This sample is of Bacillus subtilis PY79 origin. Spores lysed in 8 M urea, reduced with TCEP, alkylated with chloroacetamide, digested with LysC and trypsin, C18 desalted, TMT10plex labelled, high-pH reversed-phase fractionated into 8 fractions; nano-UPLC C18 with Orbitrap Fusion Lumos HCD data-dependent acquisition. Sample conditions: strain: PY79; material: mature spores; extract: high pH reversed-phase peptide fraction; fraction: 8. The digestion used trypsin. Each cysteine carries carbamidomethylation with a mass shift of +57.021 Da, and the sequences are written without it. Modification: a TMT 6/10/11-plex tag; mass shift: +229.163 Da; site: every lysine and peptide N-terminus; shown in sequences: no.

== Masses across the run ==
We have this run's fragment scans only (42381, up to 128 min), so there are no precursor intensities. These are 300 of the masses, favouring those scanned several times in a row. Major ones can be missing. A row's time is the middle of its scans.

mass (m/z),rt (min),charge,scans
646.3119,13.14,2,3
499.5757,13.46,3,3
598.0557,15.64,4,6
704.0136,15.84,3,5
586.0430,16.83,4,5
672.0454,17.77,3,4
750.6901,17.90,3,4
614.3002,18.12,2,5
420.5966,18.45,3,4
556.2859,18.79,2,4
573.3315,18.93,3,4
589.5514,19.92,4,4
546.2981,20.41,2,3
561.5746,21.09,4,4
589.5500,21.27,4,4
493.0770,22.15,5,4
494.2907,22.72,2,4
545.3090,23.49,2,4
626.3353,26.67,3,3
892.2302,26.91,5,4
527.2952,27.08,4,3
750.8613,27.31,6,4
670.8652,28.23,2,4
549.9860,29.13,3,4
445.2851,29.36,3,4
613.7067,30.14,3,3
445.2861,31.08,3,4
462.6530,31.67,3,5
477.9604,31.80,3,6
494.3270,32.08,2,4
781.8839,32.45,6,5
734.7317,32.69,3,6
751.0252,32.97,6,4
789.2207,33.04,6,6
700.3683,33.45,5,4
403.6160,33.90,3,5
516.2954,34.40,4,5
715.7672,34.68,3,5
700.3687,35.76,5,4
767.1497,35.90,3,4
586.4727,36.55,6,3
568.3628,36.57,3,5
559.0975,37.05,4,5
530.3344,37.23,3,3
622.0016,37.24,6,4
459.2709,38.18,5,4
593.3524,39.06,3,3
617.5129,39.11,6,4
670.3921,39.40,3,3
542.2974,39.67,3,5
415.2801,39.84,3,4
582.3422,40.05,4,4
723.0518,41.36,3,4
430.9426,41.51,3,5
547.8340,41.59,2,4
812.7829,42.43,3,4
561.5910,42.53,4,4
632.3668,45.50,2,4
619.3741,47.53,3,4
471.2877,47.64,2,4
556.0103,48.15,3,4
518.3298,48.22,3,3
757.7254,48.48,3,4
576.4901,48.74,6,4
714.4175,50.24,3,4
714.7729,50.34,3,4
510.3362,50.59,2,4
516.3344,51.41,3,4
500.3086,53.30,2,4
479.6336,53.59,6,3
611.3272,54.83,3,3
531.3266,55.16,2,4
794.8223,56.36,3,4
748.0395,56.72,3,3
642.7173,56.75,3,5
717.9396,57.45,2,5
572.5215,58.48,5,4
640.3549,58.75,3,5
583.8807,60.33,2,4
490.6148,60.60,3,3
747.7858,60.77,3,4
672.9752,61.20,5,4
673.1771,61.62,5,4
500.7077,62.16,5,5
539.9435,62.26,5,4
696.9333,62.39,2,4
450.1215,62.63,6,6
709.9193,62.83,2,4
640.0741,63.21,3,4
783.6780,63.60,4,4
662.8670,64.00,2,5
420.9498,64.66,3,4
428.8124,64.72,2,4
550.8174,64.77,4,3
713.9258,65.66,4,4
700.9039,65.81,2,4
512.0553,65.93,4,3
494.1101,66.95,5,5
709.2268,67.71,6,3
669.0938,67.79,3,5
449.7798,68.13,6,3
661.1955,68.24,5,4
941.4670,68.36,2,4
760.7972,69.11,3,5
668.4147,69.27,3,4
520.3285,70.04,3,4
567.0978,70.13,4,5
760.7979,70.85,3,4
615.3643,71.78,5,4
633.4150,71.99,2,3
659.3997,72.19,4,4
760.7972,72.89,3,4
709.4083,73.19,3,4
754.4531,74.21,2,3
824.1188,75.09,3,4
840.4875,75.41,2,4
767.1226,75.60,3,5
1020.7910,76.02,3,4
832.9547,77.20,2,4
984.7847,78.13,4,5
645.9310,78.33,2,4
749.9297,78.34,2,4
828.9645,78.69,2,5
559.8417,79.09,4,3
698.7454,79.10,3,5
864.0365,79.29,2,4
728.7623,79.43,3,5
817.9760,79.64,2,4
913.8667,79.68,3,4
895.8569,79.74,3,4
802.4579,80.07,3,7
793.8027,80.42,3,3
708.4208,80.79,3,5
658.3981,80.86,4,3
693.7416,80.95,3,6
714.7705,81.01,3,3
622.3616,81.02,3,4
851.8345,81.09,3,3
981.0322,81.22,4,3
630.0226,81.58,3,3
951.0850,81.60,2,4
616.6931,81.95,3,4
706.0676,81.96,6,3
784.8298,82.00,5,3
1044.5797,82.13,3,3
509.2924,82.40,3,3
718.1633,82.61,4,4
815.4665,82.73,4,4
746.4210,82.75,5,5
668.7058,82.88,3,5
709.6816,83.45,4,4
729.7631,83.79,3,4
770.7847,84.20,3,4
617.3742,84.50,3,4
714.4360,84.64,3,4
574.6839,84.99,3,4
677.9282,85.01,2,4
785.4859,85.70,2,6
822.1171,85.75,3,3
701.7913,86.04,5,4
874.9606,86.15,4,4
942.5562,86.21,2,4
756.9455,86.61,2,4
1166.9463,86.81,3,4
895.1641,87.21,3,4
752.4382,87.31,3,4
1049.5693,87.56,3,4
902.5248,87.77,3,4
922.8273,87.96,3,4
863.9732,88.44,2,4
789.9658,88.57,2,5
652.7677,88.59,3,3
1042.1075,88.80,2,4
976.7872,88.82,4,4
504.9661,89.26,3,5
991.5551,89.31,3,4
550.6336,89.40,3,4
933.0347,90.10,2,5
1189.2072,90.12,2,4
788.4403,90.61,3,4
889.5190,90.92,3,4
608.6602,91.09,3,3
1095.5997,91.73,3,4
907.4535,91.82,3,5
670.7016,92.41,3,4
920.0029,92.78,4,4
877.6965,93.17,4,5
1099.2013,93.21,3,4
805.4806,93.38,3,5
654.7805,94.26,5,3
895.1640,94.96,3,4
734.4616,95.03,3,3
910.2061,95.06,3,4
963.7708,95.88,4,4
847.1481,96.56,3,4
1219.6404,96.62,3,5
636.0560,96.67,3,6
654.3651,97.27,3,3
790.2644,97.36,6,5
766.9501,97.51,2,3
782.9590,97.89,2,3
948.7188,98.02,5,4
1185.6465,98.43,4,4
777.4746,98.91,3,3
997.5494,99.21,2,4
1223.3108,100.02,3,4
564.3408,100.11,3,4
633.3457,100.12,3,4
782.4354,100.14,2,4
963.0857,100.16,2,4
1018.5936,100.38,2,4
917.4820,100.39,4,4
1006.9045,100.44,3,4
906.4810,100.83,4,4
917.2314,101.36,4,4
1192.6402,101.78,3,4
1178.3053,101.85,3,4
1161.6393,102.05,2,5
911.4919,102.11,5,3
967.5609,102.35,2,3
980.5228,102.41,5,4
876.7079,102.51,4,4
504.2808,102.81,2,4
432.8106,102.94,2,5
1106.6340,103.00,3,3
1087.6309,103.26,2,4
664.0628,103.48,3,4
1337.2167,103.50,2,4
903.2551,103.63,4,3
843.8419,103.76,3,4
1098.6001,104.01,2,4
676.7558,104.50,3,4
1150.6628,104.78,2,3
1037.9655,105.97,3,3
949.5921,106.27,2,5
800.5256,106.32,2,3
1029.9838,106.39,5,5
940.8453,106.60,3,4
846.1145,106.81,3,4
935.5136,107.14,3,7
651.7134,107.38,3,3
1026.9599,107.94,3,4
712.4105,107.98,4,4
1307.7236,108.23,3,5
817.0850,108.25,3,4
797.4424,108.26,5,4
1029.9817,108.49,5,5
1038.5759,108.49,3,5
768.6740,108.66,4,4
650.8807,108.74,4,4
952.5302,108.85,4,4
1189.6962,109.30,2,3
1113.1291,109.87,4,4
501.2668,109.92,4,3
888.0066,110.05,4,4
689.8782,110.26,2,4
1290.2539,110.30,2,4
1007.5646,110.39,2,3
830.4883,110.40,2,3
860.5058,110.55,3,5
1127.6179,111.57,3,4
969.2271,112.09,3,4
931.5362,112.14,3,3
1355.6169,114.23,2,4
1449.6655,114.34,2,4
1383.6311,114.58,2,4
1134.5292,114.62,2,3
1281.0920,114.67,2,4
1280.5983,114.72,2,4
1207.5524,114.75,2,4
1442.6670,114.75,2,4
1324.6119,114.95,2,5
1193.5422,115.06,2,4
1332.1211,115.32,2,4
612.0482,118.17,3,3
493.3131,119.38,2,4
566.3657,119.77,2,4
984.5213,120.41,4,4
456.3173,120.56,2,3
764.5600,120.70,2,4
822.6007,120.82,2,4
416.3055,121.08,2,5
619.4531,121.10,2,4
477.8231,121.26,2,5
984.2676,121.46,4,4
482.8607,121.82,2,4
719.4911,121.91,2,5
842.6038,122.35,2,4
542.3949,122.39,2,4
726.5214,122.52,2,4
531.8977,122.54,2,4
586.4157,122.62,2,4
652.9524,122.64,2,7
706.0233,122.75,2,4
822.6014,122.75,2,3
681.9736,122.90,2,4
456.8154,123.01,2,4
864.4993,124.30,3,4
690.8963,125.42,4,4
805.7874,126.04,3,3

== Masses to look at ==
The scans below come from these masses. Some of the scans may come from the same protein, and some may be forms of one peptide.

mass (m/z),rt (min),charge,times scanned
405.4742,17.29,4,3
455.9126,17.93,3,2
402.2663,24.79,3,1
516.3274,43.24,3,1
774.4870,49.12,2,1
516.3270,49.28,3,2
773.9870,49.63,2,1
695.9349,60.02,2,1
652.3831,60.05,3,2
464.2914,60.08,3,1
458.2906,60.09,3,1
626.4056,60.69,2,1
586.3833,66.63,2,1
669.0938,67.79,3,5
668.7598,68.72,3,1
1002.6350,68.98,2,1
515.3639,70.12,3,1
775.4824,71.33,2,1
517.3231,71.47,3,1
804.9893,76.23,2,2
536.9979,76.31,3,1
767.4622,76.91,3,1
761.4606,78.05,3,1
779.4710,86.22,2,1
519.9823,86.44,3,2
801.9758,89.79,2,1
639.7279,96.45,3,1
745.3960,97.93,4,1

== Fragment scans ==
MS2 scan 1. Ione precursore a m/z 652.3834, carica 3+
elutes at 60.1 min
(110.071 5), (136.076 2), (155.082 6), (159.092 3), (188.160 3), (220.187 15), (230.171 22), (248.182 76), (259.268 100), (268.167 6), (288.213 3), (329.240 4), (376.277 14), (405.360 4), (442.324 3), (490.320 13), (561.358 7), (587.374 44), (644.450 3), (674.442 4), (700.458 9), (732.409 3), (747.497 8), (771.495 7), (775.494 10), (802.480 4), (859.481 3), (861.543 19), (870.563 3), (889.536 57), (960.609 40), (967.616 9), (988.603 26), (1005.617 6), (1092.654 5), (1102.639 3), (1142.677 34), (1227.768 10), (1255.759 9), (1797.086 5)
Fragment matches:
- y1 +K, 376.277
- y3 +GG, 490.320
- y4 +A, 561.358
- y5 +L, 674.442
- y6 +P, 771.495
- Imm-W, 159.092
- cleaved tag, 230.171
Best candidate: RIPPM[+15.9949]AWSPLAGGK (probable, 90%)
From: Uncharacterized oxidoreductase YcsN (ycsN, P42972)

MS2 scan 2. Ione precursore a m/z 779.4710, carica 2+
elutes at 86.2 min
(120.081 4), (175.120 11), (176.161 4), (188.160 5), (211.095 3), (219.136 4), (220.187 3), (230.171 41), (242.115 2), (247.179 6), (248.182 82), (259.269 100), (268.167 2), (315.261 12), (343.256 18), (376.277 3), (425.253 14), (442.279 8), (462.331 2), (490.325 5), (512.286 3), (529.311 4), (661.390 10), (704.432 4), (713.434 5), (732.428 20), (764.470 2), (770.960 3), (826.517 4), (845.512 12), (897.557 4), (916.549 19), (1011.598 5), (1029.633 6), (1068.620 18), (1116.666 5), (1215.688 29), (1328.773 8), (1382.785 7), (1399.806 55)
Fragment matches:
- y1 +R, 175.120
- y4 +PGL, 442.279
- y5 +S, 529.311
- y7 +AL, 713.434
- y8 +L, 826.517
- y9 +A, 897.557
- y10 +N, 1011.598
- y11 +G, 1068.620
- y12 +F, 1215.688
- b1 +L, 343.256
- b2 +F, 490.325
- b4 +GN, 661.390
- b5 +A, 732.428
- b6 +L, 845.512
- b7 +A, 916.549
- b8 +L, 1029.633
- b9 +S, 1116.666
- y4-NH3, 425.253
- y5-NH3, 512.286
- a1, 315.261
- a2, 462.331
- a5, 704.432
- precursor-NH3^2+, 770.960
- SPG internal, 242.115
- PGL internal, 268.167
- Imm-F, 120.081
- cleaved tag, 230.171
Best candidate: LFGNALALSPGLR (secure, 99%)
From: Uncharacterized oxidoreductase YcsN (ycsN, P42972)

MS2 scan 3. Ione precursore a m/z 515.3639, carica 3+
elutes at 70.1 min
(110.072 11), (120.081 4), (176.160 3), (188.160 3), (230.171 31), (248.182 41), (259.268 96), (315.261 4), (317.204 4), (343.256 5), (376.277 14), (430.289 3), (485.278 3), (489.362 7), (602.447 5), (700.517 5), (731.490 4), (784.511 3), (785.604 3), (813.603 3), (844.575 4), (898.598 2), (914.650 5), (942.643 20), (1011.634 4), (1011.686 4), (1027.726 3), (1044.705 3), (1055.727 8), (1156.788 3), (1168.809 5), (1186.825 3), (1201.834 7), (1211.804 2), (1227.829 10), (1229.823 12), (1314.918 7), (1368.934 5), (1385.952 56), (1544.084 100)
Fragment matches:
- y1 +K, 376.277
- y2 +L, 489.362
- y3 +I, 602.447
- y4 +E, 731.490
- y5 +L, 844.575
- y6 +K, 1201.834
- b1 +L, 343.256
- b2 +K, 700.517
- b3 +L, 813.603
- b4 +E, 942.643
- b5 +I, 1055.727
- b6 +L, 1168.809
- a1, 315.261
- a3, 785.604
- a4, 914.650
- a5, 1027.726
- precursor, 1544.084
- cleaved tag, 230.171
Best candidate: LKLEILK (secure, 99%)
From: Threonine--tRNA ligase 2 (thrZ, P18256)

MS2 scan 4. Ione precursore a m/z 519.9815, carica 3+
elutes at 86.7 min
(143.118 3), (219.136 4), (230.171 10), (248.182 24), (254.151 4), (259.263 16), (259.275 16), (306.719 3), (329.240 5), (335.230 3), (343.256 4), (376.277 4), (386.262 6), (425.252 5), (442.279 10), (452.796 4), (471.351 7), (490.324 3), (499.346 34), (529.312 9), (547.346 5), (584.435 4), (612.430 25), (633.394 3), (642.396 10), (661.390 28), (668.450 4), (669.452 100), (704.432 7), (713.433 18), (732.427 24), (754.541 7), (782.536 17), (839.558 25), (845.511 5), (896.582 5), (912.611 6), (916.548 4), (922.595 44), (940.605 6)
The same neutral mass as scan 2, in a different charge state and at about the same time. The peaks in common include that scan's b2, b4, b5, b6, b7, y4, y5 and y7.
Fragment matches:
- y4, 442.279
- y5 +S, 529.312
- y6 +L, 642.396
- y7 +A, 713.433
- b1 +L, 343.256
- b2 +F, 490.324
- b3 +G, 547.346
- b4 +N, 661.390
- b5 +A, 732.427
- b6 +L, 845.511
- b7 +A, 916.548
- y4-NH3, 425.252
- a4, 633.394
- a5, 704.432
- cleaved tag, 230.171
Best candidate: LFGNALALSPGLR (secure, 99%)
From: Uncharacterized oxidoreductase YcsN (ycsN, P42972)

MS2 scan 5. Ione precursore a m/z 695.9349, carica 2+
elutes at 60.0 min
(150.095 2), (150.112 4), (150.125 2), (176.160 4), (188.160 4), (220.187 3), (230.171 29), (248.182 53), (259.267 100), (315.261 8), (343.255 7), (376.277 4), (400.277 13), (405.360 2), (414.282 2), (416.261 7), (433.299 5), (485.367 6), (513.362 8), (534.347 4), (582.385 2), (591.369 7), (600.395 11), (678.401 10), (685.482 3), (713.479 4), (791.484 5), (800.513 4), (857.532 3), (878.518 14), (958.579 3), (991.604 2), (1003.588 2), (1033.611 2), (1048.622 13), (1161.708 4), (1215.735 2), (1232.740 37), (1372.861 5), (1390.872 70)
Fragment matches:
- y1 +K, 376.277
- y2 +G, 433.299
- y3 +T, 534.347
- y4 +G, 591.369
- y5 +S, 678.401
- y6 +L, 791.484
- y7 +S, 878.518
- y8 +I, 991.604
- y9 +G, 1048.622
- b1 +L, 343.255
- b2 +G, 400.277
- b3 +I, 513.362
- b4 +S, 600.395
- b5 +L, 713.479
- b6 +S, 800.513
- b7 +G, 857.532
- b8 +T, 958.579
- b4-H2O, 582.385
- a1, 315.261
- a3, 485.367
- a5, 685.482
- precursor, 1390.872
- cleaved tag, 230.171
Best candidate: LGISLSGTGK (secure, 99%)
From: Small ribosomal subunit protein uS4 (rpsD, P21466)

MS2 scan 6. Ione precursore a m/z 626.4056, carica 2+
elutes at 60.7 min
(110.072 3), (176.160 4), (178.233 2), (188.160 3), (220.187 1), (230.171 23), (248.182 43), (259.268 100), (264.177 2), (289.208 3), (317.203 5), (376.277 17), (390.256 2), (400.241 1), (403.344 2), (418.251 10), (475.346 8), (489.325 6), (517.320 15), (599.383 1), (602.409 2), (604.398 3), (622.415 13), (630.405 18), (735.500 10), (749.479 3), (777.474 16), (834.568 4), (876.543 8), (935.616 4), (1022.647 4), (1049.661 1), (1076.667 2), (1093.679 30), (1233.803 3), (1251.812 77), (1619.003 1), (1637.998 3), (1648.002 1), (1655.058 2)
Fragment matches:
- y1 +K, 376.277
- y2 +V, 475.346
- y3 +F, 622.415
- y4 +L, 735.500
- y5 +V, 834.568
- y6 +T, 935.616
- b1 +S, 317.203
- b2 +T, 418.251
- b3 +V, 517.320
- b4 +L, 630.405
- b5 +F, 777.474
- b6 +V, 876.543
- b2-H2O, 400.241
- a1, 289.208
- a2, 390.256
- a3, 489.325
- a4, 602.409
- a5, 749.479
- precursor, 1251.812
- cleaved tag, 230.171
Best candidate: STVLFVK (secure, 99%)
From: FMN-dependent NADH:quinone oxidoreductase 1 (azoR1, O35022)

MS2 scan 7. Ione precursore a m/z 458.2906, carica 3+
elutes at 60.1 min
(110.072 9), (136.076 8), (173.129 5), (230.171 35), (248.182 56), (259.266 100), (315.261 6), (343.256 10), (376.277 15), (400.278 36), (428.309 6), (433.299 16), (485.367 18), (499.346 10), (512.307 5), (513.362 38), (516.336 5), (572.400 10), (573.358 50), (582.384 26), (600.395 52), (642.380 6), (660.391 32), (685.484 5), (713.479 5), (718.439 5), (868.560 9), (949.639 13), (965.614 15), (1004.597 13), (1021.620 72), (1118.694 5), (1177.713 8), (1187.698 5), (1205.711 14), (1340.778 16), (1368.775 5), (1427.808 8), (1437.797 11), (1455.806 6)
Compared with scan 5, this peptide measures about 18.01 Da lighter. The peaks in common include scan 5's b1, b2, b3, b4, b5, y1 and y2. Moved by the same mass: that scan's y3 to 516.336, y4 to 573.358, y5 to 660.391.
Fragment matches:
- y1 +K, 376.277
- y2 +G, 433.299
- y3 +T[-18.0106], 516.336
- y4 +G, 573.358
- y5 +S, 660.391
- b1 +L, 343.256
- b2 +G, 400.278
- b3 +I, 513.362
- b4 +S, 600.395
- b5 +L, 713.479
- y5-H2O, 642.380
- b4-H2O, 582.384
- a1, 315.261
- a3, 485.367
- a4, 572.400
- a5, 685.484
- cleaved tag, 230.171
Best candidate: LGISLSGT[-18.0106]GK (probable, 90%)
From: Small ribosomal subunit protein uS4 (rpsD, P21466)

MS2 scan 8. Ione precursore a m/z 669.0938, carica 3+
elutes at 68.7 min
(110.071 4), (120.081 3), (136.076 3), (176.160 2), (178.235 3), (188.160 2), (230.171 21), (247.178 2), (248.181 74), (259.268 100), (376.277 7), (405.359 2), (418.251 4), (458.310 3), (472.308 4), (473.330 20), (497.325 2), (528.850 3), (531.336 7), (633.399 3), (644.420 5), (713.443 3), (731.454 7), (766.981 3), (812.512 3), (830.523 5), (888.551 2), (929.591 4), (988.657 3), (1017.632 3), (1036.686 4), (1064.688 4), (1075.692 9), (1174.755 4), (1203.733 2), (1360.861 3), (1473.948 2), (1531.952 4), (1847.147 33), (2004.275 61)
Fragment matches:
- y1 +K, 376.277
- y2 +P, 473.330
- y5 +SAK, 988.657
- y6 +S, 1075.692
- y7 +V, 1174.755
- y9 +SV, 1360.861
- y10 +L, 1473.948
- b2 +ST, 418.251
- b3 +L, 531.336
- b4 +L, 644.420
- b5 +S, 731.454
- b6 +V, 830.523
- b7 +V, 929.591
- b11, 1531.952
- b5-H2O, 713.443
- b6-H2O, 812.512
- precursor, 2004.275
- cleaved tag, 230.171
Best candidate: STLLSVVSSAKPK isolated at M+1 (secure, 99%)
From: GTPase Obg (obg, P20964)

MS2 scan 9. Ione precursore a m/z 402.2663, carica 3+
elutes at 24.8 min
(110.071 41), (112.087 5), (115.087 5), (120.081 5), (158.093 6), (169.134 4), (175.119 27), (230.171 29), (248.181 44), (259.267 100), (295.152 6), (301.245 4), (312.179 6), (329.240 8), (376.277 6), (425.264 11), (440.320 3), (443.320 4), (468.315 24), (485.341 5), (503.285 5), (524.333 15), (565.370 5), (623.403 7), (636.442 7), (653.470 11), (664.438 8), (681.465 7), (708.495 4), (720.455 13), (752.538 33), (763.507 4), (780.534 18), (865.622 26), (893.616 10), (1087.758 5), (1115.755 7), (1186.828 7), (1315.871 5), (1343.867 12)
Fragment matches:
- y1 +R, 175.119
- y2 +H, 312.179
- y3 +I, 425.264
- y4 +V, 524.333
- y5 +V, 623.403
- y6 +P, 720.455
- b1 +V, 329.240
- b2 +R, 485.341
- b4 +PV, 681.465
- b5 +V, 780.534
- b6 +I, 893.616
- y1-NH3, 158.093
- y2-NH3, 295.152
- b2-NH3, 468.315
- b3-NH3, 565.370
- b4-NH3, 664.438
- b5-NH3, 763.507
- a1, 301.245
- a4, 653.470
- a5, 752.538
- a6, 865.622
- Imm-H, 110.071
- Imm-R-NH3, 112.087
- cleaved tag, 230.171
Best candidate: VRPVVIHR (secure, 99%)
From: Threonine--tRNA ligase 2 (thrZ, P18256)

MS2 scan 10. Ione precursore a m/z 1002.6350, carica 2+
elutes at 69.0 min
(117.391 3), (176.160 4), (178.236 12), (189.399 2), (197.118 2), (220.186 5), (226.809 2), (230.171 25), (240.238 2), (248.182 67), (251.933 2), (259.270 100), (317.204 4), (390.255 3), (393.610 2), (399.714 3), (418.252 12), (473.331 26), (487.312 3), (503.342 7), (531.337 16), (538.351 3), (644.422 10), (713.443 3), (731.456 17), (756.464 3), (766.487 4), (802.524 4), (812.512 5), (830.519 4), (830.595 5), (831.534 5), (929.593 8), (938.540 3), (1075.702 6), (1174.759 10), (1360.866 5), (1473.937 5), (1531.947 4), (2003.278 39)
Fragment matches:
- y2 +PK, 473.331
- y3 +K, 830.595
- y6 +SSA, 1075.702
- y6^2+, 538.351
- y7 +V, 1174.759
- y9 +SV, 1360.866
- y10 +L, 1473.937
- b1 +S, 317.204
- b2 +T, 418.252
- b3 +L, 531.337
- b4 +L, 644.422
- b5 +S, 731.456
- b6 +V, 830.519
- b7 +V, 929.593
- b11, 1531.947
- b11^2+, 766.487
- b5-H2O, 713.443
- b6-H2O, 812.512
- a2, 390.255
- a3, 503.342
- a6, 802.524
- cleaved tag, 230.171
Best candidate: STLLSVVSSAKPK (secure, 99%)
From: GTPase Obg (obg, P20964)

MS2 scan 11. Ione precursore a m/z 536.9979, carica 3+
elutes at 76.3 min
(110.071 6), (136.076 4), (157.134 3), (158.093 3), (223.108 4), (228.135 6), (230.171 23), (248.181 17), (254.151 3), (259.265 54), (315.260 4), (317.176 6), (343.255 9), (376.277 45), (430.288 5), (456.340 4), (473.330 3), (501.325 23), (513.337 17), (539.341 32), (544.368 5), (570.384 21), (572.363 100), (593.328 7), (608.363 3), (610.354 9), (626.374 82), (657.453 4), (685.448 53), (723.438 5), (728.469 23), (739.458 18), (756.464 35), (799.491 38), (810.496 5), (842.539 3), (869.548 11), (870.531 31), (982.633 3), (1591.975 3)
Fragment matches:
- y1 +K, 376.277
- y2 +Y, 539.341
- y3 +S, 626.374
- y4 +L, 739.458
- y5 +A, 810.496
- b1 +I, 343.255
- b2 +S, 430.288
- b3 +A, 501.325
- b4 +A, 572.363
- b5 +I, 685.448
- b6 +N, 799.491
- b7 +A, 870.531
- y3-H2O, 608.363
- a1, 315.260
- a3, 473.330
- a4, 544.368
- a5, 657.453
- a7, 842.539
- IN internal, 228.135
- Imm-Y, 136.076
- cleaved tag, 230.171
Best candidate: ISAAINALSYK (secure, 99%)
From: Uncharacterized oxidoreductase YcsN (ycsN, P42972)

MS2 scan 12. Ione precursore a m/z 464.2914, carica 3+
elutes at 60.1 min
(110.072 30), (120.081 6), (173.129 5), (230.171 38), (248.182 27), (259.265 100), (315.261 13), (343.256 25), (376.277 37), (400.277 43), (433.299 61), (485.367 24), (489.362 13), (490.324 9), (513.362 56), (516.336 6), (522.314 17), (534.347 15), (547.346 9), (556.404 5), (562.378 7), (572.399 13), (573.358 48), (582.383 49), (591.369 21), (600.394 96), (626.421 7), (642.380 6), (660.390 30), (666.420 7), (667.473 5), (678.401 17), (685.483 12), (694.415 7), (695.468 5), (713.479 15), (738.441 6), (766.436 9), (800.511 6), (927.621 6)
The same neutral mass as scan 5, in a different charge state and at about the same time. Shared peaks include scan 5's b4, b5, b6, y1, y2, y3, y4 and y5.
Fragment matches:
- y1 +K, 376.277
- y2 +G, 433.299
- y3 +T, 534.347
- y4 +G, 591.369
- y5 +S, 678.401
- b1 +L, 343.256
- b2 +G, 400.277
- b3 +I, 513.362
- b4 +S, 600.394
- b5 +L, 713.479
- b6 +S, 800.511
- y3-H2O, 516.336
- y4-H2O, 573.358
- y5-H2O, 660.390
- b4-H2O, 582.383
- b5-H2O, 695.468
- a1, 315.261
- a3, 485.367
- a4, 572.399
- a5, 685.483
- cleaved tag, 230.171
Best candidate: LGISLSGTGK (probable, 90%)
From: Small ribosomal subunit protein uS4 (rpsD, P21466)

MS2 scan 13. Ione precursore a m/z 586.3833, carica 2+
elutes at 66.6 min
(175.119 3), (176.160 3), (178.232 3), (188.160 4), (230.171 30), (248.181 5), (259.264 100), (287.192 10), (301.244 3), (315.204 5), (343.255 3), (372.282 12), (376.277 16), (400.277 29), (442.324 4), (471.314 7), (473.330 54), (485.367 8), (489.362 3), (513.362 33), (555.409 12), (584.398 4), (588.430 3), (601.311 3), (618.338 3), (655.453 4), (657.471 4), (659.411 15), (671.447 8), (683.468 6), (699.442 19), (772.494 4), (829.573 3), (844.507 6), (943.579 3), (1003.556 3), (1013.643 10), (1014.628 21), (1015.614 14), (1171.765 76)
Fragment matches:
- y1 +R, 175.119
- y5, 659.411
- y6 +L, 772.494
- b1 +L, 343.255
- b2 +G, 400.277
- b3 +L, 513.362
- b4 +A, 584.398
- a2, 372.282
- a3, 485.367
- precursor, 1171.765
- cleaved tag, 230.171
Best candidate: LGLARTRR (favoured, 70%)
From: Small ribosomal subunit protein uS4 (rpsD, P21466), if the peptide is right

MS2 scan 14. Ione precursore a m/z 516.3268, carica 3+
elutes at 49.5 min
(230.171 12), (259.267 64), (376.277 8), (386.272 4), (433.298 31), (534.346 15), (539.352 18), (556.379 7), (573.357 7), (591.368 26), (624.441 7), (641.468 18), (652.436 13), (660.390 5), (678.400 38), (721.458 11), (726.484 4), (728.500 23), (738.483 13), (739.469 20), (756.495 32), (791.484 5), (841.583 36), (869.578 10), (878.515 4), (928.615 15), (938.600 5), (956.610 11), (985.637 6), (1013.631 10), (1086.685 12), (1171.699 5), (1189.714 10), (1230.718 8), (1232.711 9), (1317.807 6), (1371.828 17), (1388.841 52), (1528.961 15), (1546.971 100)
Against scan 5, this peptide measures about 156.10 Da heavier. Shared peaks include that scan's y1, y2, y3, y4, y5, y6 and y7. Moved by the same mass: scan 5's b2 to 556.379 (b3 here), b4 to 756.495 (b5 here), b5 to 869.578 (b6 here), b6 to 956.610 (b7 here), b7 to 1013.631 (b8 here).
Fragment matches:
- y1 +K, 376.277
- y2 +G, 433.298
- y3 +T, 534.346
- y4 +G, 591.368
- y5 +S, 678.400
- y6 +L, 791.484
- y7 +S, 878.515
- b1 +R, 386.272
- b3 +LG, 556.379
- b5 +IS, 756.495
- b6 +L, 869.578
- b7 +S, 956.610
- b8 +G, 1013.631
- b10 +TG, 1171.699
- y4-H2O, 573.357
- y5-H2O, 660.390
- b3-NH3, 539.352
- b4-NH3, 652.436
- b5-H2O, 738.483
- b5-NH3, 739.469
- b7-H2O, 938.600
- a5, 728.500
- a6, 841.583
- a7, 928.615
- a8, 985.637
- precursor, 1546.971
- cleaved tag, 230.171
Best candidate: RLGISLSGTGK (secure, 99%)
From: Small ribosomal subunit protein uS4 (rpsD, P21466)

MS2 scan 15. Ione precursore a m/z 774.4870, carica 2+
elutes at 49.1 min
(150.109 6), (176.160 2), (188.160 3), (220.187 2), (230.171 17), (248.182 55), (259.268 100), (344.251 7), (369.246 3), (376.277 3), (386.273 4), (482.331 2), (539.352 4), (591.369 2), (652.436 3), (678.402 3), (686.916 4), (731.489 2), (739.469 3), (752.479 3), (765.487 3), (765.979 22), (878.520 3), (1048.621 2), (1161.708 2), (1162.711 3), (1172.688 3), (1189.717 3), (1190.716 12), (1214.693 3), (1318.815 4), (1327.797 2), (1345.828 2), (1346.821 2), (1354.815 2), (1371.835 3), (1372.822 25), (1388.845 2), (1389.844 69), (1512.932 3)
Fragment matches:
- y1 +K, 376.277
- y4 +GTG, 591.369
- y5 +S, 678.402
- y7 +SL, 878.520
- y9 +GI, 1048.621
- y10 +L, 1161.708
- b1 +R, 386.273
- b2-NH3, 482.331
- b3-NH3, 539.352
- b4-NH3, 652.436
- b5-NH3, 739.469
- cleaved tag, 230.171
- y10 isotope, 1162.711
Best candidate: RLGISLSGTGK isolated at M+1 (probable, 90%)
From: Small ribosomal subunit protein uS4 (rpsD, P21466)

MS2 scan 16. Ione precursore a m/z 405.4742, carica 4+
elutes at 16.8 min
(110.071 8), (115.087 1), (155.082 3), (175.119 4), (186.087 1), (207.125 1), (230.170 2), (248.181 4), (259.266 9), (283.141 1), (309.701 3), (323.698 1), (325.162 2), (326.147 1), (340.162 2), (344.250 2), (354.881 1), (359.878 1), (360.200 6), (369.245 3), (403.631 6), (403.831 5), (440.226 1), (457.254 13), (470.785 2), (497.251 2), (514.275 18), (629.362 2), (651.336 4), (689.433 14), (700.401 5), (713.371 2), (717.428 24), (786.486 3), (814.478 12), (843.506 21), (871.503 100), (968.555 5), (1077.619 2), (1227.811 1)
Fragment matches:
- y1 +R, 175.119
- y3 +GQ, 360.200
- y4 +P, 457.254
- y5 +G, 514.275
- y6 +H, 651.336
- b3^2+ +RPY, 323.698
- b4 +A, 717.428
- b5 +P, 814.478
- b6 +G, 871.503
- b7 +P, 968.555
- y4-NH3, 440.226
- y5-NH3, 497.251
- b3-NH3, 629.362
- b4-NH3, 700.401
- a4, 689.433
- a5, 786.486
- a6, 843.506
- PG internal, 155.082
- GQ internal, 186.087
- PGQ internal, 283.141
- GPGQ internal, 340.162
- Imm-H, 110.071
- cleaved tag, 230.170
Best candidate: RPYAPGPHGPGQR (secure, 99%)
From: Small ribosomal subunit protein uS4 (rpsD, P21466)

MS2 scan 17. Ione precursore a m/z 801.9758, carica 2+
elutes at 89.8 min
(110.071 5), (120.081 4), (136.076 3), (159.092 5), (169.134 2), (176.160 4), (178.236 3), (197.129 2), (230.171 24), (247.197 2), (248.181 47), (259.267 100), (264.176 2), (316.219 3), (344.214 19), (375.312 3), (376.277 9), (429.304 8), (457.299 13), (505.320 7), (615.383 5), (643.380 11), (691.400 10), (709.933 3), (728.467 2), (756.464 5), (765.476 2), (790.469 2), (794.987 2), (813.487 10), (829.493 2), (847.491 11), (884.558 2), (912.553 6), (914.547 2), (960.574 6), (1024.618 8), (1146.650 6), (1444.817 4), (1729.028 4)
Fragment matches:
- y1 +K, 376.277
- y2 +E, 505.320
- y3 +W, 691.400
- y4 +V, 790.469
- y5 +G, 847.491
- y6 +L, 960.574
- y7 +W, 1146.650
- b1 +N, 344.214
- b2 +I, 457.299
- b3 +W, 643.380
- b4 +L, 756.464
- b5 +G, 813.487
- b6 +V, 912.553
- a1, 316.219
- a2, 429.304
- a3, 615.383
- a4, 728.467
- a6, 884.558
- Imm-W, 159.092
- cleaved tag, 230.171
Best candidate: NIWLGVWEK (secure, 99%)
From: Spermidine/spermine N(1)-acetyltransferase (paiA, P21340)

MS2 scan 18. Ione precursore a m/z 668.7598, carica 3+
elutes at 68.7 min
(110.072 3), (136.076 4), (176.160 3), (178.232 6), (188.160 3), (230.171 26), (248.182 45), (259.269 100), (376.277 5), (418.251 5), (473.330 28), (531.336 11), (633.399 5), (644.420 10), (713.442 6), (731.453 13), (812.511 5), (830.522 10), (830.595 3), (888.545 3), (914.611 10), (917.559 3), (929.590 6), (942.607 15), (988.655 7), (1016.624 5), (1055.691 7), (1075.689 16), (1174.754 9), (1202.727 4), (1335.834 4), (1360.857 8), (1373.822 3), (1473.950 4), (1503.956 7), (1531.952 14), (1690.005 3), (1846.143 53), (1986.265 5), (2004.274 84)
The same neutral mass as scan 10, in a different charge state and at about the same time. The peaks in common include scan 10's b7, b11, y2, y3, y6, y7, y9 and y10.
Fragment matches:
- y1 +K, 376.277
- y2 +P, 473.330
- y3 +K, 830.595
- y5 +SA, 988.655
- y6 +S, 1075.689
- y7 +V, 1174.754
- y9 +SV, 1360.857
- y10 +L, 1473.950
- b2 +ST, 418.251
- b3 +L, 531.336
- b4 +L, 644.420
- b5 +S, 731.453
- b6 +V, 830.522
- b7 +V, 929.590
- b8 +S, 1016.624
- b11 +SAK, 1531.952
- b5-H2O, 713.442
- b6-H2O, 812.511
- a11, 1503.956
- precursor, 2004.274
- cleaved tag, 230.171
Best candidate: STLLSVVSSAKPK (secure, 99%)
From: GTPase Obg (obg, P20964)

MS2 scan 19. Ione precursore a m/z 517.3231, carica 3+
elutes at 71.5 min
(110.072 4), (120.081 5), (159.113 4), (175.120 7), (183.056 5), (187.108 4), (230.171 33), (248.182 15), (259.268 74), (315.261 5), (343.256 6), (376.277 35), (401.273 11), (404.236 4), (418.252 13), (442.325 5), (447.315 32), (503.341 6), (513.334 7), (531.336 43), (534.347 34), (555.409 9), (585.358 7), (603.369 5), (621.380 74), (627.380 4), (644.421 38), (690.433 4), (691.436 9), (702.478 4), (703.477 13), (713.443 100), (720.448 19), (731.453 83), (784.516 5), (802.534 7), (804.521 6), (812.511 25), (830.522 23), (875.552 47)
Relative to scan 10, this peptide measures about 454.31 Da lighter. Recurring here: that scan's b2, b3, b4, b5 and b6. Moved by the same mass: that scan's y3 to 376.277 (y1 here), y6 to 621.380 (y4 here), y7 to 720.448 (y5 here).
Fragment matches:
- y1 +K, 376.277
- y2 +A, 447.315
- y3 +S, 534.347
- y4 +S, 621.380
- y5 +V, 720.448
- b2 +ST, 418.252
- b3 +L, 531.336
- b4 +L, 644.421
- b5 +S, 731.453
- b6 +V, 830.522
- y4-H2O, 603.369
- b5-H2O, 713.443
- b6-H2O, 812.511
- a3, 503.341
- SV-CO internal, 159.113
- SV internal, 187.108
- cleaved tag, 230.171
Best candidate: STLLSVVSSAK (secure, 99%)
From: GTPase Obg (obg, P20964)

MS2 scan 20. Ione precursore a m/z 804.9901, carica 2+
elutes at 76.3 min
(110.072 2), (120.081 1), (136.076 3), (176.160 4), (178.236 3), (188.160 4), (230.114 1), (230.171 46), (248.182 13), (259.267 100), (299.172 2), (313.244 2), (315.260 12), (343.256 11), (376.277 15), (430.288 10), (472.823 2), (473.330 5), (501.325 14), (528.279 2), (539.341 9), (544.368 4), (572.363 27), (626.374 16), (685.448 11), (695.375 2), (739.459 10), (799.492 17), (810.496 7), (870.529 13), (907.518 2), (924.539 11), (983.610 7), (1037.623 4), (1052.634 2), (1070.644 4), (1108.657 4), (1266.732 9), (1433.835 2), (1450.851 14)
Same neutral mass as scan 11, at another charge and at about the same time. Shared peaks include that scan's b5, b6, b7, y1, y2, y3, y4 and y5.
Fragment matches:
- y1 +K, 376.277
- y2 +Y, 539.341
- y3 +S, 626.374
- y4 +L, 739.459
- y5 +A, 810.496
- y6 +N, 924.539
- y7 +I, 1037.623
- y8 +A, 1108.657
- y10 +SA, 1266.732
- b1 +I, 343.256
- b2 +S, 430.288
- b3 +A, 501.325
- b4 +A, 572.363
- b5 +I, 685.448
- b6 +N, 799.492
- b7 +A, 870.529
- b8 +L, 983.610
- b9 +S, 1070.644
- y6-NH3, 907.518
- b9-H2O, 1052.634
- a1, 315.260
- a3, 473.330
- a4, 544.368
- SAA internal, 230.114
- AIN internal, 299.172
- Imm-Y, 136.076
- cleaved tag, 230.171
Best candidate: ISAAINALSYK (secure, 99%)
From: Uncharacterized oxidoreductase YcsN (ycsN, P42972)

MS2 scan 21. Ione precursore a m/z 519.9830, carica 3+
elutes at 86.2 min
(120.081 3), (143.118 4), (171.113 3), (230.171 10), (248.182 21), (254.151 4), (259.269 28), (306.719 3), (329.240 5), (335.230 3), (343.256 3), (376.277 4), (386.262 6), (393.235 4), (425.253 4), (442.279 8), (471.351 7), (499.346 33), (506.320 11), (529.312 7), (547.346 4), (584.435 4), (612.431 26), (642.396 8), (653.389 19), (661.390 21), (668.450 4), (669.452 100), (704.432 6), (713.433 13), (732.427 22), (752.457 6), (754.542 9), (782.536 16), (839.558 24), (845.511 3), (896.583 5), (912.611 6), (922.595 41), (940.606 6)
The same neutral mass as scan 2, in a different charge state and at about the same time. Shared peaks include that scan's b1, b4, b5, b6, y4, y5 and y7.
Fragment matches:
- y4, 442.279
- y5 +S, 529.312
- y6 +L, 642.396
- y7 +A, 713.433
- b1 +L, 343.256
- b3 +FG, 547.346
- b4 +N, 661.390
- b5 +A, 732.427
- b6 +L, 845.511
- y4-NH3, 425.253
- a5, 704.432
- Imm-F, 120.081
- cleaved tag, 230.171
Best candidate: LFGNALALSPGLR (secure, 99%)
From: Uncharacterized oxidoreductase YcsN (ycsN, P42972)

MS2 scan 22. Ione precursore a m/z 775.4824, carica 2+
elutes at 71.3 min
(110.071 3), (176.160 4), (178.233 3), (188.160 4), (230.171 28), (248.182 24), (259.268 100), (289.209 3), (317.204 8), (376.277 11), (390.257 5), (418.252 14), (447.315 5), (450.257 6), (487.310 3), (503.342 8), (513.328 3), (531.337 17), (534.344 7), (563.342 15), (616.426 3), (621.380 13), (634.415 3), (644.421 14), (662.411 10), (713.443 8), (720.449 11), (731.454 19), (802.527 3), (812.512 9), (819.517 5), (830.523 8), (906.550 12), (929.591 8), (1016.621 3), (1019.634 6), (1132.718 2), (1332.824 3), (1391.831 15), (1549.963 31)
The same neutral mass as scan 19, in a different charge state and at about the same time. Recurring here: scan 19's b4, b5, b6, y1, y2, y3, y4 and y5.
Fragment matches:
- y1 +K, 376.277
- y2 +A, 447.315
- y3 +S, 534.344
- y4 +S, 621.380
- y5 +V, 720.449
- y6 +V, 819.517
- y7 +S, 906.550
- y8 +L, 1019.634
- y9 +L, 1132.718
- b1 +S, 317.204
- b2 +T, 418.252
- b3 +L, 531.337
- b4 +L, 644.421
- b5 +S, 731.454
- b6 +V, 830.523
- b7 +V, 929.591
- b8 +S, 1016.621
- b3-H2O, 513.328
- b5-H2O, 713.443
- b6-H2O, 812.512
- a1, 289.209
- a2, 390.257
- a3, 503.342
- a4, 616.426
- a6, 802.527
- precursor, 1549.963
- cleaved tag, 230.171
Best candidate: STLLSVVSSAK (secure, 99%)
From: GTPase Obg (obg, P20964)

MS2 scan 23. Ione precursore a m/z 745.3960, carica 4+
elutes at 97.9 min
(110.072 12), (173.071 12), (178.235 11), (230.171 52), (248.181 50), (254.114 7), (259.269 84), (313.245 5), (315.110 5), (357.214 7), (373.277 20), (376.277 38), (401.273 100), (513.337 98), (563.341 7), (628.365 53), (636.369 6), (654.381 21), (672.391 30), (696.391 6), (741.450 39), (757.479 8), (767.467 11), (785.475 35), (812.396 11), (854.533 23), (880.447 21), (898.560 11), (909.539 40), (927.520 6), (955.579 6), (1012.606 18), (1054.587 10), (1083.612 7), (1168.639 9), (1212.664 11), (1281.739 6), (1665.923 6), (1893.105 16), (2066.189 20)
Fragment matches:
- y8, 927.520
- y10 +GV, 1083.612
- b3 +SFV, 563.341
- b6 +MAD, 880.447
- Imm-H, 110.072
- cleaved tag, 230.171
Best candidate: SFVMADLPGLIEGAHQGVGLGHQFLR (uncertain, 60%); QYLDRLLMETRFCQFFSHK isolated at M+1 (outside chance, 15%)
More than one sequence is compatible with the scan.
From: GTPase Obg (obg, P20964), if the peptide is right

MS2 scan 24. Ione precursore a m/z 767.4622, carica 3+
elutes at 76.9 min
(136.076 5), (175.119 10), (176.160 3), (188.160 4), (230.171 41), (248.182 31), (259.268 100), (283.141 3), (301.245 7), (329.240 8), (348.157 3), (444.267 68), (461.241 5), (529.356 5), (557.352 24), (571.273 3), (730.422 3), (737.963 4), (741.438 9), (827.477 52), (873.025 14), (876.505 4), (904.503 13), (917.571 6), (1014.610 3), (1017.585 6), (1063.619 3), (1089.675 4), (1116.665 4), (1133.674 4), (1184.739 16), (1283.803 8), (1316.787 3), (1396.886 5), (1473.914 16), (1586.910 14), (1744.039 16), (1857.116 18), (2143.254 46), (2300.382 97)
Fragment matches:
- y1 +R, 175.119
- y7, 730.422
- y8 +P, 827.477
- y9 +K, 1184.739
- y10 +V, 1283.803
- y11 +L, 1396.886
- y14 +PSY, 1744.039
- b1 +V, 329.240
- b2 +D, 444.267
- b3 +I, 557.352
- b5 +PS, 741.438
- b6 +Y, 904.503
- b7 +L, 1017.585
- b8 +V, 1116.665
- b9 +K, 1473.914
- a1, 301.245
- a3, 529.356
- a6, 876.505
- precursor, 2300.382
- PGQ internal, 283.141
- PSY internal, 348.157
- IPSY internal, 461.241
- PSYLVK internal, 917.571
- Imm-Y, 136.076
- cleaved tag, 230.171
Best candidate: VDIPSYLVKPGQTIGVR (secure, 99%)
From: Small ribosomal subunit protein uS4 (rpsD, P21466)

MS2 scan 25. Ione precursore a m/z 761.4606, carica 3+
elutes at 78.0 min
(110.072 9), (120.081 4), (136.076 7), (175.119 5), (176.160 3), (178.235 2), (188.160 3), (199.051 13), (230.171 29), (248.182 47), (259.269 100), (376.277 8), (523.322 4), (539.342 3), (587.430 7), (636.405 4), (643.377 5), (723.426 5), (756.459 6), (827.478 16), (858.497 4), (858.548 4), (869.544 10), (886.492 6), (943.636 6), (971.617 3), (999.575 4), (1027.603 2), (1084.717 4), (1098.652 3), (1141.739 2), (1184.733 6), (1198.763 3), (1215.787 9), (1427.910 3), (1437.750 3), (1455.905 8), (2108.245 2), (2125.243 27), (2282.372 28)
Fragment matches:
- y1 +R, 175.119
- y8, 827.478
- y9 +K, 1184.733
- b3 +VD[-18.0106]I, 539.342
- b5 +PS, 723.426
- b6 +Y, 886.492
- b7 +L, 999.575
- b8 +V, 1098.652
- b9 +K, 1455.905
- b16, 2108.245
- a6, 858.497
- a9, 1427.910
- precursor, 2282.372
- Imm-Y, 136.076
- cleaved tag, 230.171
Best candidate: VD[-18.0106]IPSYLVKPGQTIGVR (outside chance, 35%)
From: Small ribosomal subunit protein uS4 (rpsD, P21466), if the peptide is right

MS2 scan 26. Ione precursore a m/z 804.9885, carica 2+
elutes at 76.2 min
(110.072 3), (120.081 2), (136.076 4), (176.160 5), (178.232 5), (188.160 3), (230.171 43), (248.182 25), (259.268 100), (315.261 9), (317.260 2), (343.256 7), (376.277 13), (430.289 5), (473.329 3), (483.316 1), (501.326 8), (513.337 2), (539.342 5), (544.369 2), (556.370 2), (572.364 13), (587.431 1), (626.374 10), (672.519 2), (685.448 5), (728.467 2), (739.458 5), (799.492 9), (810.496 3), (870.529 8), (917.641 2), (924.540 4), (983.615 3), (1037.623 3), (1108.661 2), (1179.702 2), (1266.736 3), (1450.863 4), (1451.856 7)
Same precursor as scan 20 and at about the same time. The peaks in common include scan 20's y2, y3, y4, y5, y6, y7, y8 and y10.
Fragment matches:
- y1 +K, 376.277
- y2 +Y, 539.342
- y3 +S, 626.374
- y4 +L, 739.458
- y5 +A, 810.496
- y6 +N, 924.540
- y7 +I, 1037.623
- y8 +A, 1108.661
- y9 +A, 1179.702
- y10 +S, 1266.736
- b1 +I, 343.256
- b2 +S, 430.289
- b3 +A, 501.326
- b4 +A, 572.364
- b5 +I, 685.448
- b6 +N, 799.492
- b7 +A, 870.529
- b8 +L, 983.615
- b3-H2O, 483.316
- a1, 315.261
- a3, 473.329
- a4, 544.369
- Imm-Y, 136.076
- cleaved tag, 230.171
Best candidate: ISAAINALSYK (secure, 99%)
From: Uncharacterized oxidoreductase YcsN (ycsN, P42972)

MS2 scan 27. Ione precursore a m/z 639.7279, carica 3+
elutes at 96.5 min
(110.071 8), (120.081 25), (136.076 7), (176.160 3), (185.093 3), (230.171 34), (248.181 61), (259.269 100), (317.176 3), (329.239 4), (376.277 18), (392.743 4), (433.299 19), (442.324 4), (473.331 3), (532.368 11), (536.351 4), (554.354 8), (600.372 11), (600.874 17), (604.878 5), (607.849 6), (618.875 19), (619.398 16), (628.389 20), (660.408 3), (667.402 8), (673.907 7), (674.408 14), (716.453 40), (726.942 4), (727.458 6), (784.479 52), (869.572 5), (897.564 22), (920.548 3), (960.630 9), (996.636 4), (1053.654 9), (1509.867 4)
Fragment matches:
- y1 +K, 376.277
- y2 +G, 433.299
- y3 +V, 532.368
- y4 +S, 619.398
- y5 +P, 716.453
- y7 +GF, 920.548
- b1 +V, 329.239
- b2 +L, 442.324
- b4 +AD, 628.389
- b5 +V, 727.458
- b6 +G, 784.479
- b7 +L, 897.564
- b8 +V, 996.636
- b9 +G, 1053.654
- a7, 869.572
- PS internal, 185.093
- Imm-F, 120.081
- cleaved tag, 230.171
Best candidate: VLADVGLVGFPSVGK isolated at M+1 (secure, 99%)
From: GTPase Obg (obg, P20964)

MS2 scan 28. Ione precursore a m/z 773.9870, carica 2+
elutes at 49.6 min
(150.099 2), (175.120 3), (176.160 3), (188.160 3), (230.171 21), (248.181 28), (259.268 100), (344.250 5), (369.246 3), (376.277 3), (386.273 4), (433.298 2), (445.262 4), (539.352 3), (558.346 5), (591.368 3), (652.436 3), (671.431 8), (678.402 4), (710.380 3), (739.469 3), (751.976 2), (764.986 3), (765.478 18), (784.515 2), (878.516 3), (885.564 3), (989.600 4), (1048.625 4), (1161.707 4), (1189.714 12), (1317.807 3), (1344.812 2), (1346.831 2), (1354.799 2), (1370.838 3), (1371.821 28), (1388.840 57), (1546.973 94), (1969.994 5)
Same neutral mass as scan 14, at another charge and at about the same time. Recurring here: scan 14's b1, y1, y2, y4, y5 and y7.
Fragment matches:
- y1 +K, 376.277
- y2 +G, 433.298
- y4 +GT, 591.368
- y5 +S, 678.402
- y7 +SL, 878.516
- y9 +GI, 1048.625
- y10 +L, 1161.707
- b1 +R, 386.273
- b3-NH3, 539.352
- b4-NH3, 652.436
- b5-NH3, 739.469
- precursor-H2O^2+, 764.986
- precursor-NH3^2+, 765.478
- precursor, 1546.973
- cleaved tag, 230.171
Best candidate: RLGISLSGTGK (probable, 90%)
From: Small ribosomal subunit protein uS4 (rpsD, P21466)

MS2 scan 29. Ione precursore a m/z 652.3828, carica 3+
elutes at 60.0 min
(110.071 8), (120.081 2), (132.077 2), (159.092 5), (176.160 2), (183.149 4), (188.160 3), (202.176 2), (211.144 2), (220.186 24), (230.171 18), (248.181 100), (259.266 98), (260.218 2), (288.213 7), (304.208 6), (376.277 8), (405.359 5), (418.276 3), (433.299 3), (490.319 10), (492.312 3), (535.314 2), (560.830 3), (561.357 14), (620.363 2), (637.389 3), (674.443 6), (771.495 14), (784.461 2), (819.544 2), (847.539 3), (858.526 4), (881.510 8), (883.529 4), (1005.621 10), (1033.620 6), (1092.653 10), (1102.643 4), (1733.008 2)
The same precursor as scan 1 and at about the same time. Shared peaks include that scan's y1, y3, y4, y5 and y6.
Fragment matches:
- y1 +K, 376.277
- y2 +G, 433.299
- y3 +G, 490.319
- y4 +A, 561.357
- y5 +L, 674.443
- y6 +P, 771.495
- y7 +S, 858.526
- b6-CH4SO, 847.539
- b7-CH4SO, 1033.620
- Imm-W, 159.092
- cleaved tag, 230.171
Best candidate: RIPPM[+15.9949]AWSPLAGGK (secure, 99%)
From: Uncharacterized oxidoreductase YcsN (ycsN, P42972)

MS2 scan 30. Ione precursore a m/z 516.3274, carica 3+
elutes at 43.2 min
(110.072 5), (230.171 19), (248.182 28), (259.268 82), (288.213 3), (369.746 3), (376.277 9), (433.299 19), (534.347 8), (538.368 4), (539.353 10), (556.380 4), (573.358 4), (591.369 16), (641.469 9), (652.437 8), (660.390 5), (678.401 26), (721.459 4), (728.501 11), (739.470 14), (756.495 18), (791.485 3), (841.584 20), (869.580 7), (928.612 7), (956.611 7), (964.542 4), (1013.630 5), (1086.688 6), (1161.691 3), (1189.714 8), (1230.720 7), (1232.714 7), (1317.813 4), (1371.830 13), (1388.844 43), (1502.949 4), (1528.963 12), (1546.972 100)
Same neutral mass as scan 28, in a different charge state, but 6 min earlier. Shared peaks include that scan's y1, y2, y4 and y5.
Fragment matches:
- y1 +K, 376.277
- y2 +G, 433.299
- y3 +T, 534.347
- y4 +G, 591.369
- y5 +S, 678.401
- y6 +L, 791.485
- b3 +RLG, 556.380
- b5 +IS, 756.495
- b6 +L, 869.580
- b7 +S, 956.611
- b8 +G, 1013.630
- y4-H2O, 573.358
- y5-H2O, 660.390
- b3-H2O, 538.368
- b3-NH3, 539.353
- b4-NH3, 652.437
- b5-NH3, 739.470
- b5-H2O^2+, 369.746
- a5, 728.501
- a6, 841.584
- a7, 928.612
- precursor, 1546.972
- cleaved tag, 230.171
Best candidate: RLGISLSGTGK (secure, 99%)
From: Small ribosomal subunit protein uS4 (rpsD, P21466)

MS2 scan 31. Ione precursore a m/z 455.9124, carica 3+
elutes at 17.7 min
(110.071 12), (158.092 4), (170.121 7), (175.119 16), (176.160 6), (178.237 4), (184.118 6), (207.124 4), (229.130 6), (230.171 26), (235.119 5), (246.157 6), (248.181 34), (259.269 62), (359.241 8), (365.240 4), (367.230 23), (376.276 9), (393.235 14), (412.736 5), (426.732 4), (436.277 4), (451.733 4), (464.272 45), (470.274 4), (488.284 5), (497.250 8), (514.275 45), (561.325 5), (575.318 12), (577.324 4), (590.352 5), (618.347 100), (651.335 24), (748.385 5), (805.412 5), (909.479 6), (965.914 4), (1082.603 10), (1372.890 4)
Against scan 16, the neutral mass is about 253.15 Da lighter. Recurring here: that scan's y1, y5 and y6. Moved by the same mass: scan 16's b4 to 464.272 (b2 here), b5 to 561.325 (b3 here), b6 to 618.347 (b4 here).
Fragment matches:
- y1 +R, 175.119
- y4^2+ +PGQ, 229.130
- y5 +G, 514.275
- y6 +H, 651.335
- y7 +P, 748.385
- y8 +G, 805.412
- y9^2+ +P, 451.733
- b1 +Y, 393.235
- b2 +A, 464.272
- b3 +P, 561.325
- b4 +G, 618.347
- b6^2+ +PH, 426.732
- b7 +G, 909.479
- y1-NH3, 158.092
- y5-NH3, 497.250
- a1, 365.240
- a2, 436.277
- a4, 590.352
- PH-CO internal, 207.124
- PH internal, 235.119
- Imm-H, 110.071
- cleaved tag, 230.171
Best candidate: YAPGPHGPGQR (secure, 99%)
From: Small ribosomal subunit protein uS4 (rpsD, P21466)

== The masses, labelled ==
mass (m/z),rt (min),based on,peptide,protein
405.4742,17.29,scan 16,RPYAPGPHGPGQR,rpsD
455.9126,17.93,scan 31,YAPGPHGPGQR,rpsD
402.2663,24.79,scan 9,VRPVVIHR,thrZ
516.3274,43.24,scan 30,RLGISLSGTGK,rpsD
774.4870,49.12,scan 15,RLGISLSGTGK isolated at M+1,rpsD
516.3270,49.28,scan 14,RLGISLSGTGK,rpsD
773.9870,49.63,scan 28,RLGISLSGTGK,rpsD
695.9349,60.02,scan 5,LGISLSGTGK,rpsD
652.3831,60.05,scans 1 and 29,RIPPM[+15.9949]AWSPLAGGK,ycsN
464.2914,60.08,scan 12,LGISLSGTGK,rpsD
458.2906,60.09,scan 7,LGISLSGT[-18.0106]GK,rpsD
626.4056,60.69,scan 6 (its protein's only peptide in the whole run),STVLFVK,azoR1 (rests on one peptide)
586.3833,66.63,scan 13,LGLARTRR (uncertain),"rpsD, if the peptide is right"
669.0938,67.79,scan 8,STLLSVVSSAKPK isolated at M+1,obg
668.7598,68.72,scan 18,STLLSVVSSAKPK,obg
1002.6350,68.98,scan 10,STLLSVVSSAKPK,obg
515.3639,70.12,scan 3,LKLEILK,thrZ
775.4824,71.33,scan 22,STLLSVVSSAK,obg
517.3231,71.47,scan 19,STLLSVVSSAK,obg
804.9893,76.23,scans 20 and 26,ISAAINALSYK,ycsN
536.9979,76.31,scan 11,ISAAINALSYK,ycsN
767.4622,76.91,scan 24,VDIPSYLVKPGQTIGVR,rpsD
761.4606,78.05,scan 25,VD[-18.0106]IPSYLVKPGQTIGVR (only a guess),"rpsD, if the peptide is right"
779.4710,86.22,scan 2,LFGNALALSPGLR,ycsN
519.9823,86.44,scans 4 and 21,LFGNALALSPGLR,ycsN
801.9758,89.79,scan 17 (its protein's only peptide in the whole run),NIWLGVWEK,paiA (rests on one peptide)
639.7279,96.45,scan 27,VLADVGLVGFPSVGK isolated at M+1,obg
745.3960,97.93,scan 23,SFVMADLPGLIEGAHQGVGLGHQFLR (uncertain),"obg, if the peptide is right"

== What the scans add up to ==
- Scans 1, 2, 4, 11, 20, 21, 26 and 29: 3 peptides of Uncharacterized oxidoreductase YcsN (ycsN, P42972). These scans cover residues 61-73, 203-216 and 271-281 of its 300 residues.
- Scans 3 and 9: 2 peptides of Threonine--tRNA ligase 2 (thrZ, P18256). These scans cover residues 158-164 and 506-513 of its 638 residues.
- Scans 5, 7, 12, 14, 15, 16, 24, 28, 30 and 31: 5 peptides of Small ribosomal subunit protein uS4 (rpsD, P21466). These scans cover residues 14-24, 29-41 and 126-142 of its 200 residues. Scans 13 and 25 may belong here too.
- Scans 8, 10, 18, 19, 22 and 27: 3 peptides of GTPase Obg (obg, P20964). These scans cover residues 157-184 of its 428 residues. Scan 23 may belong here too.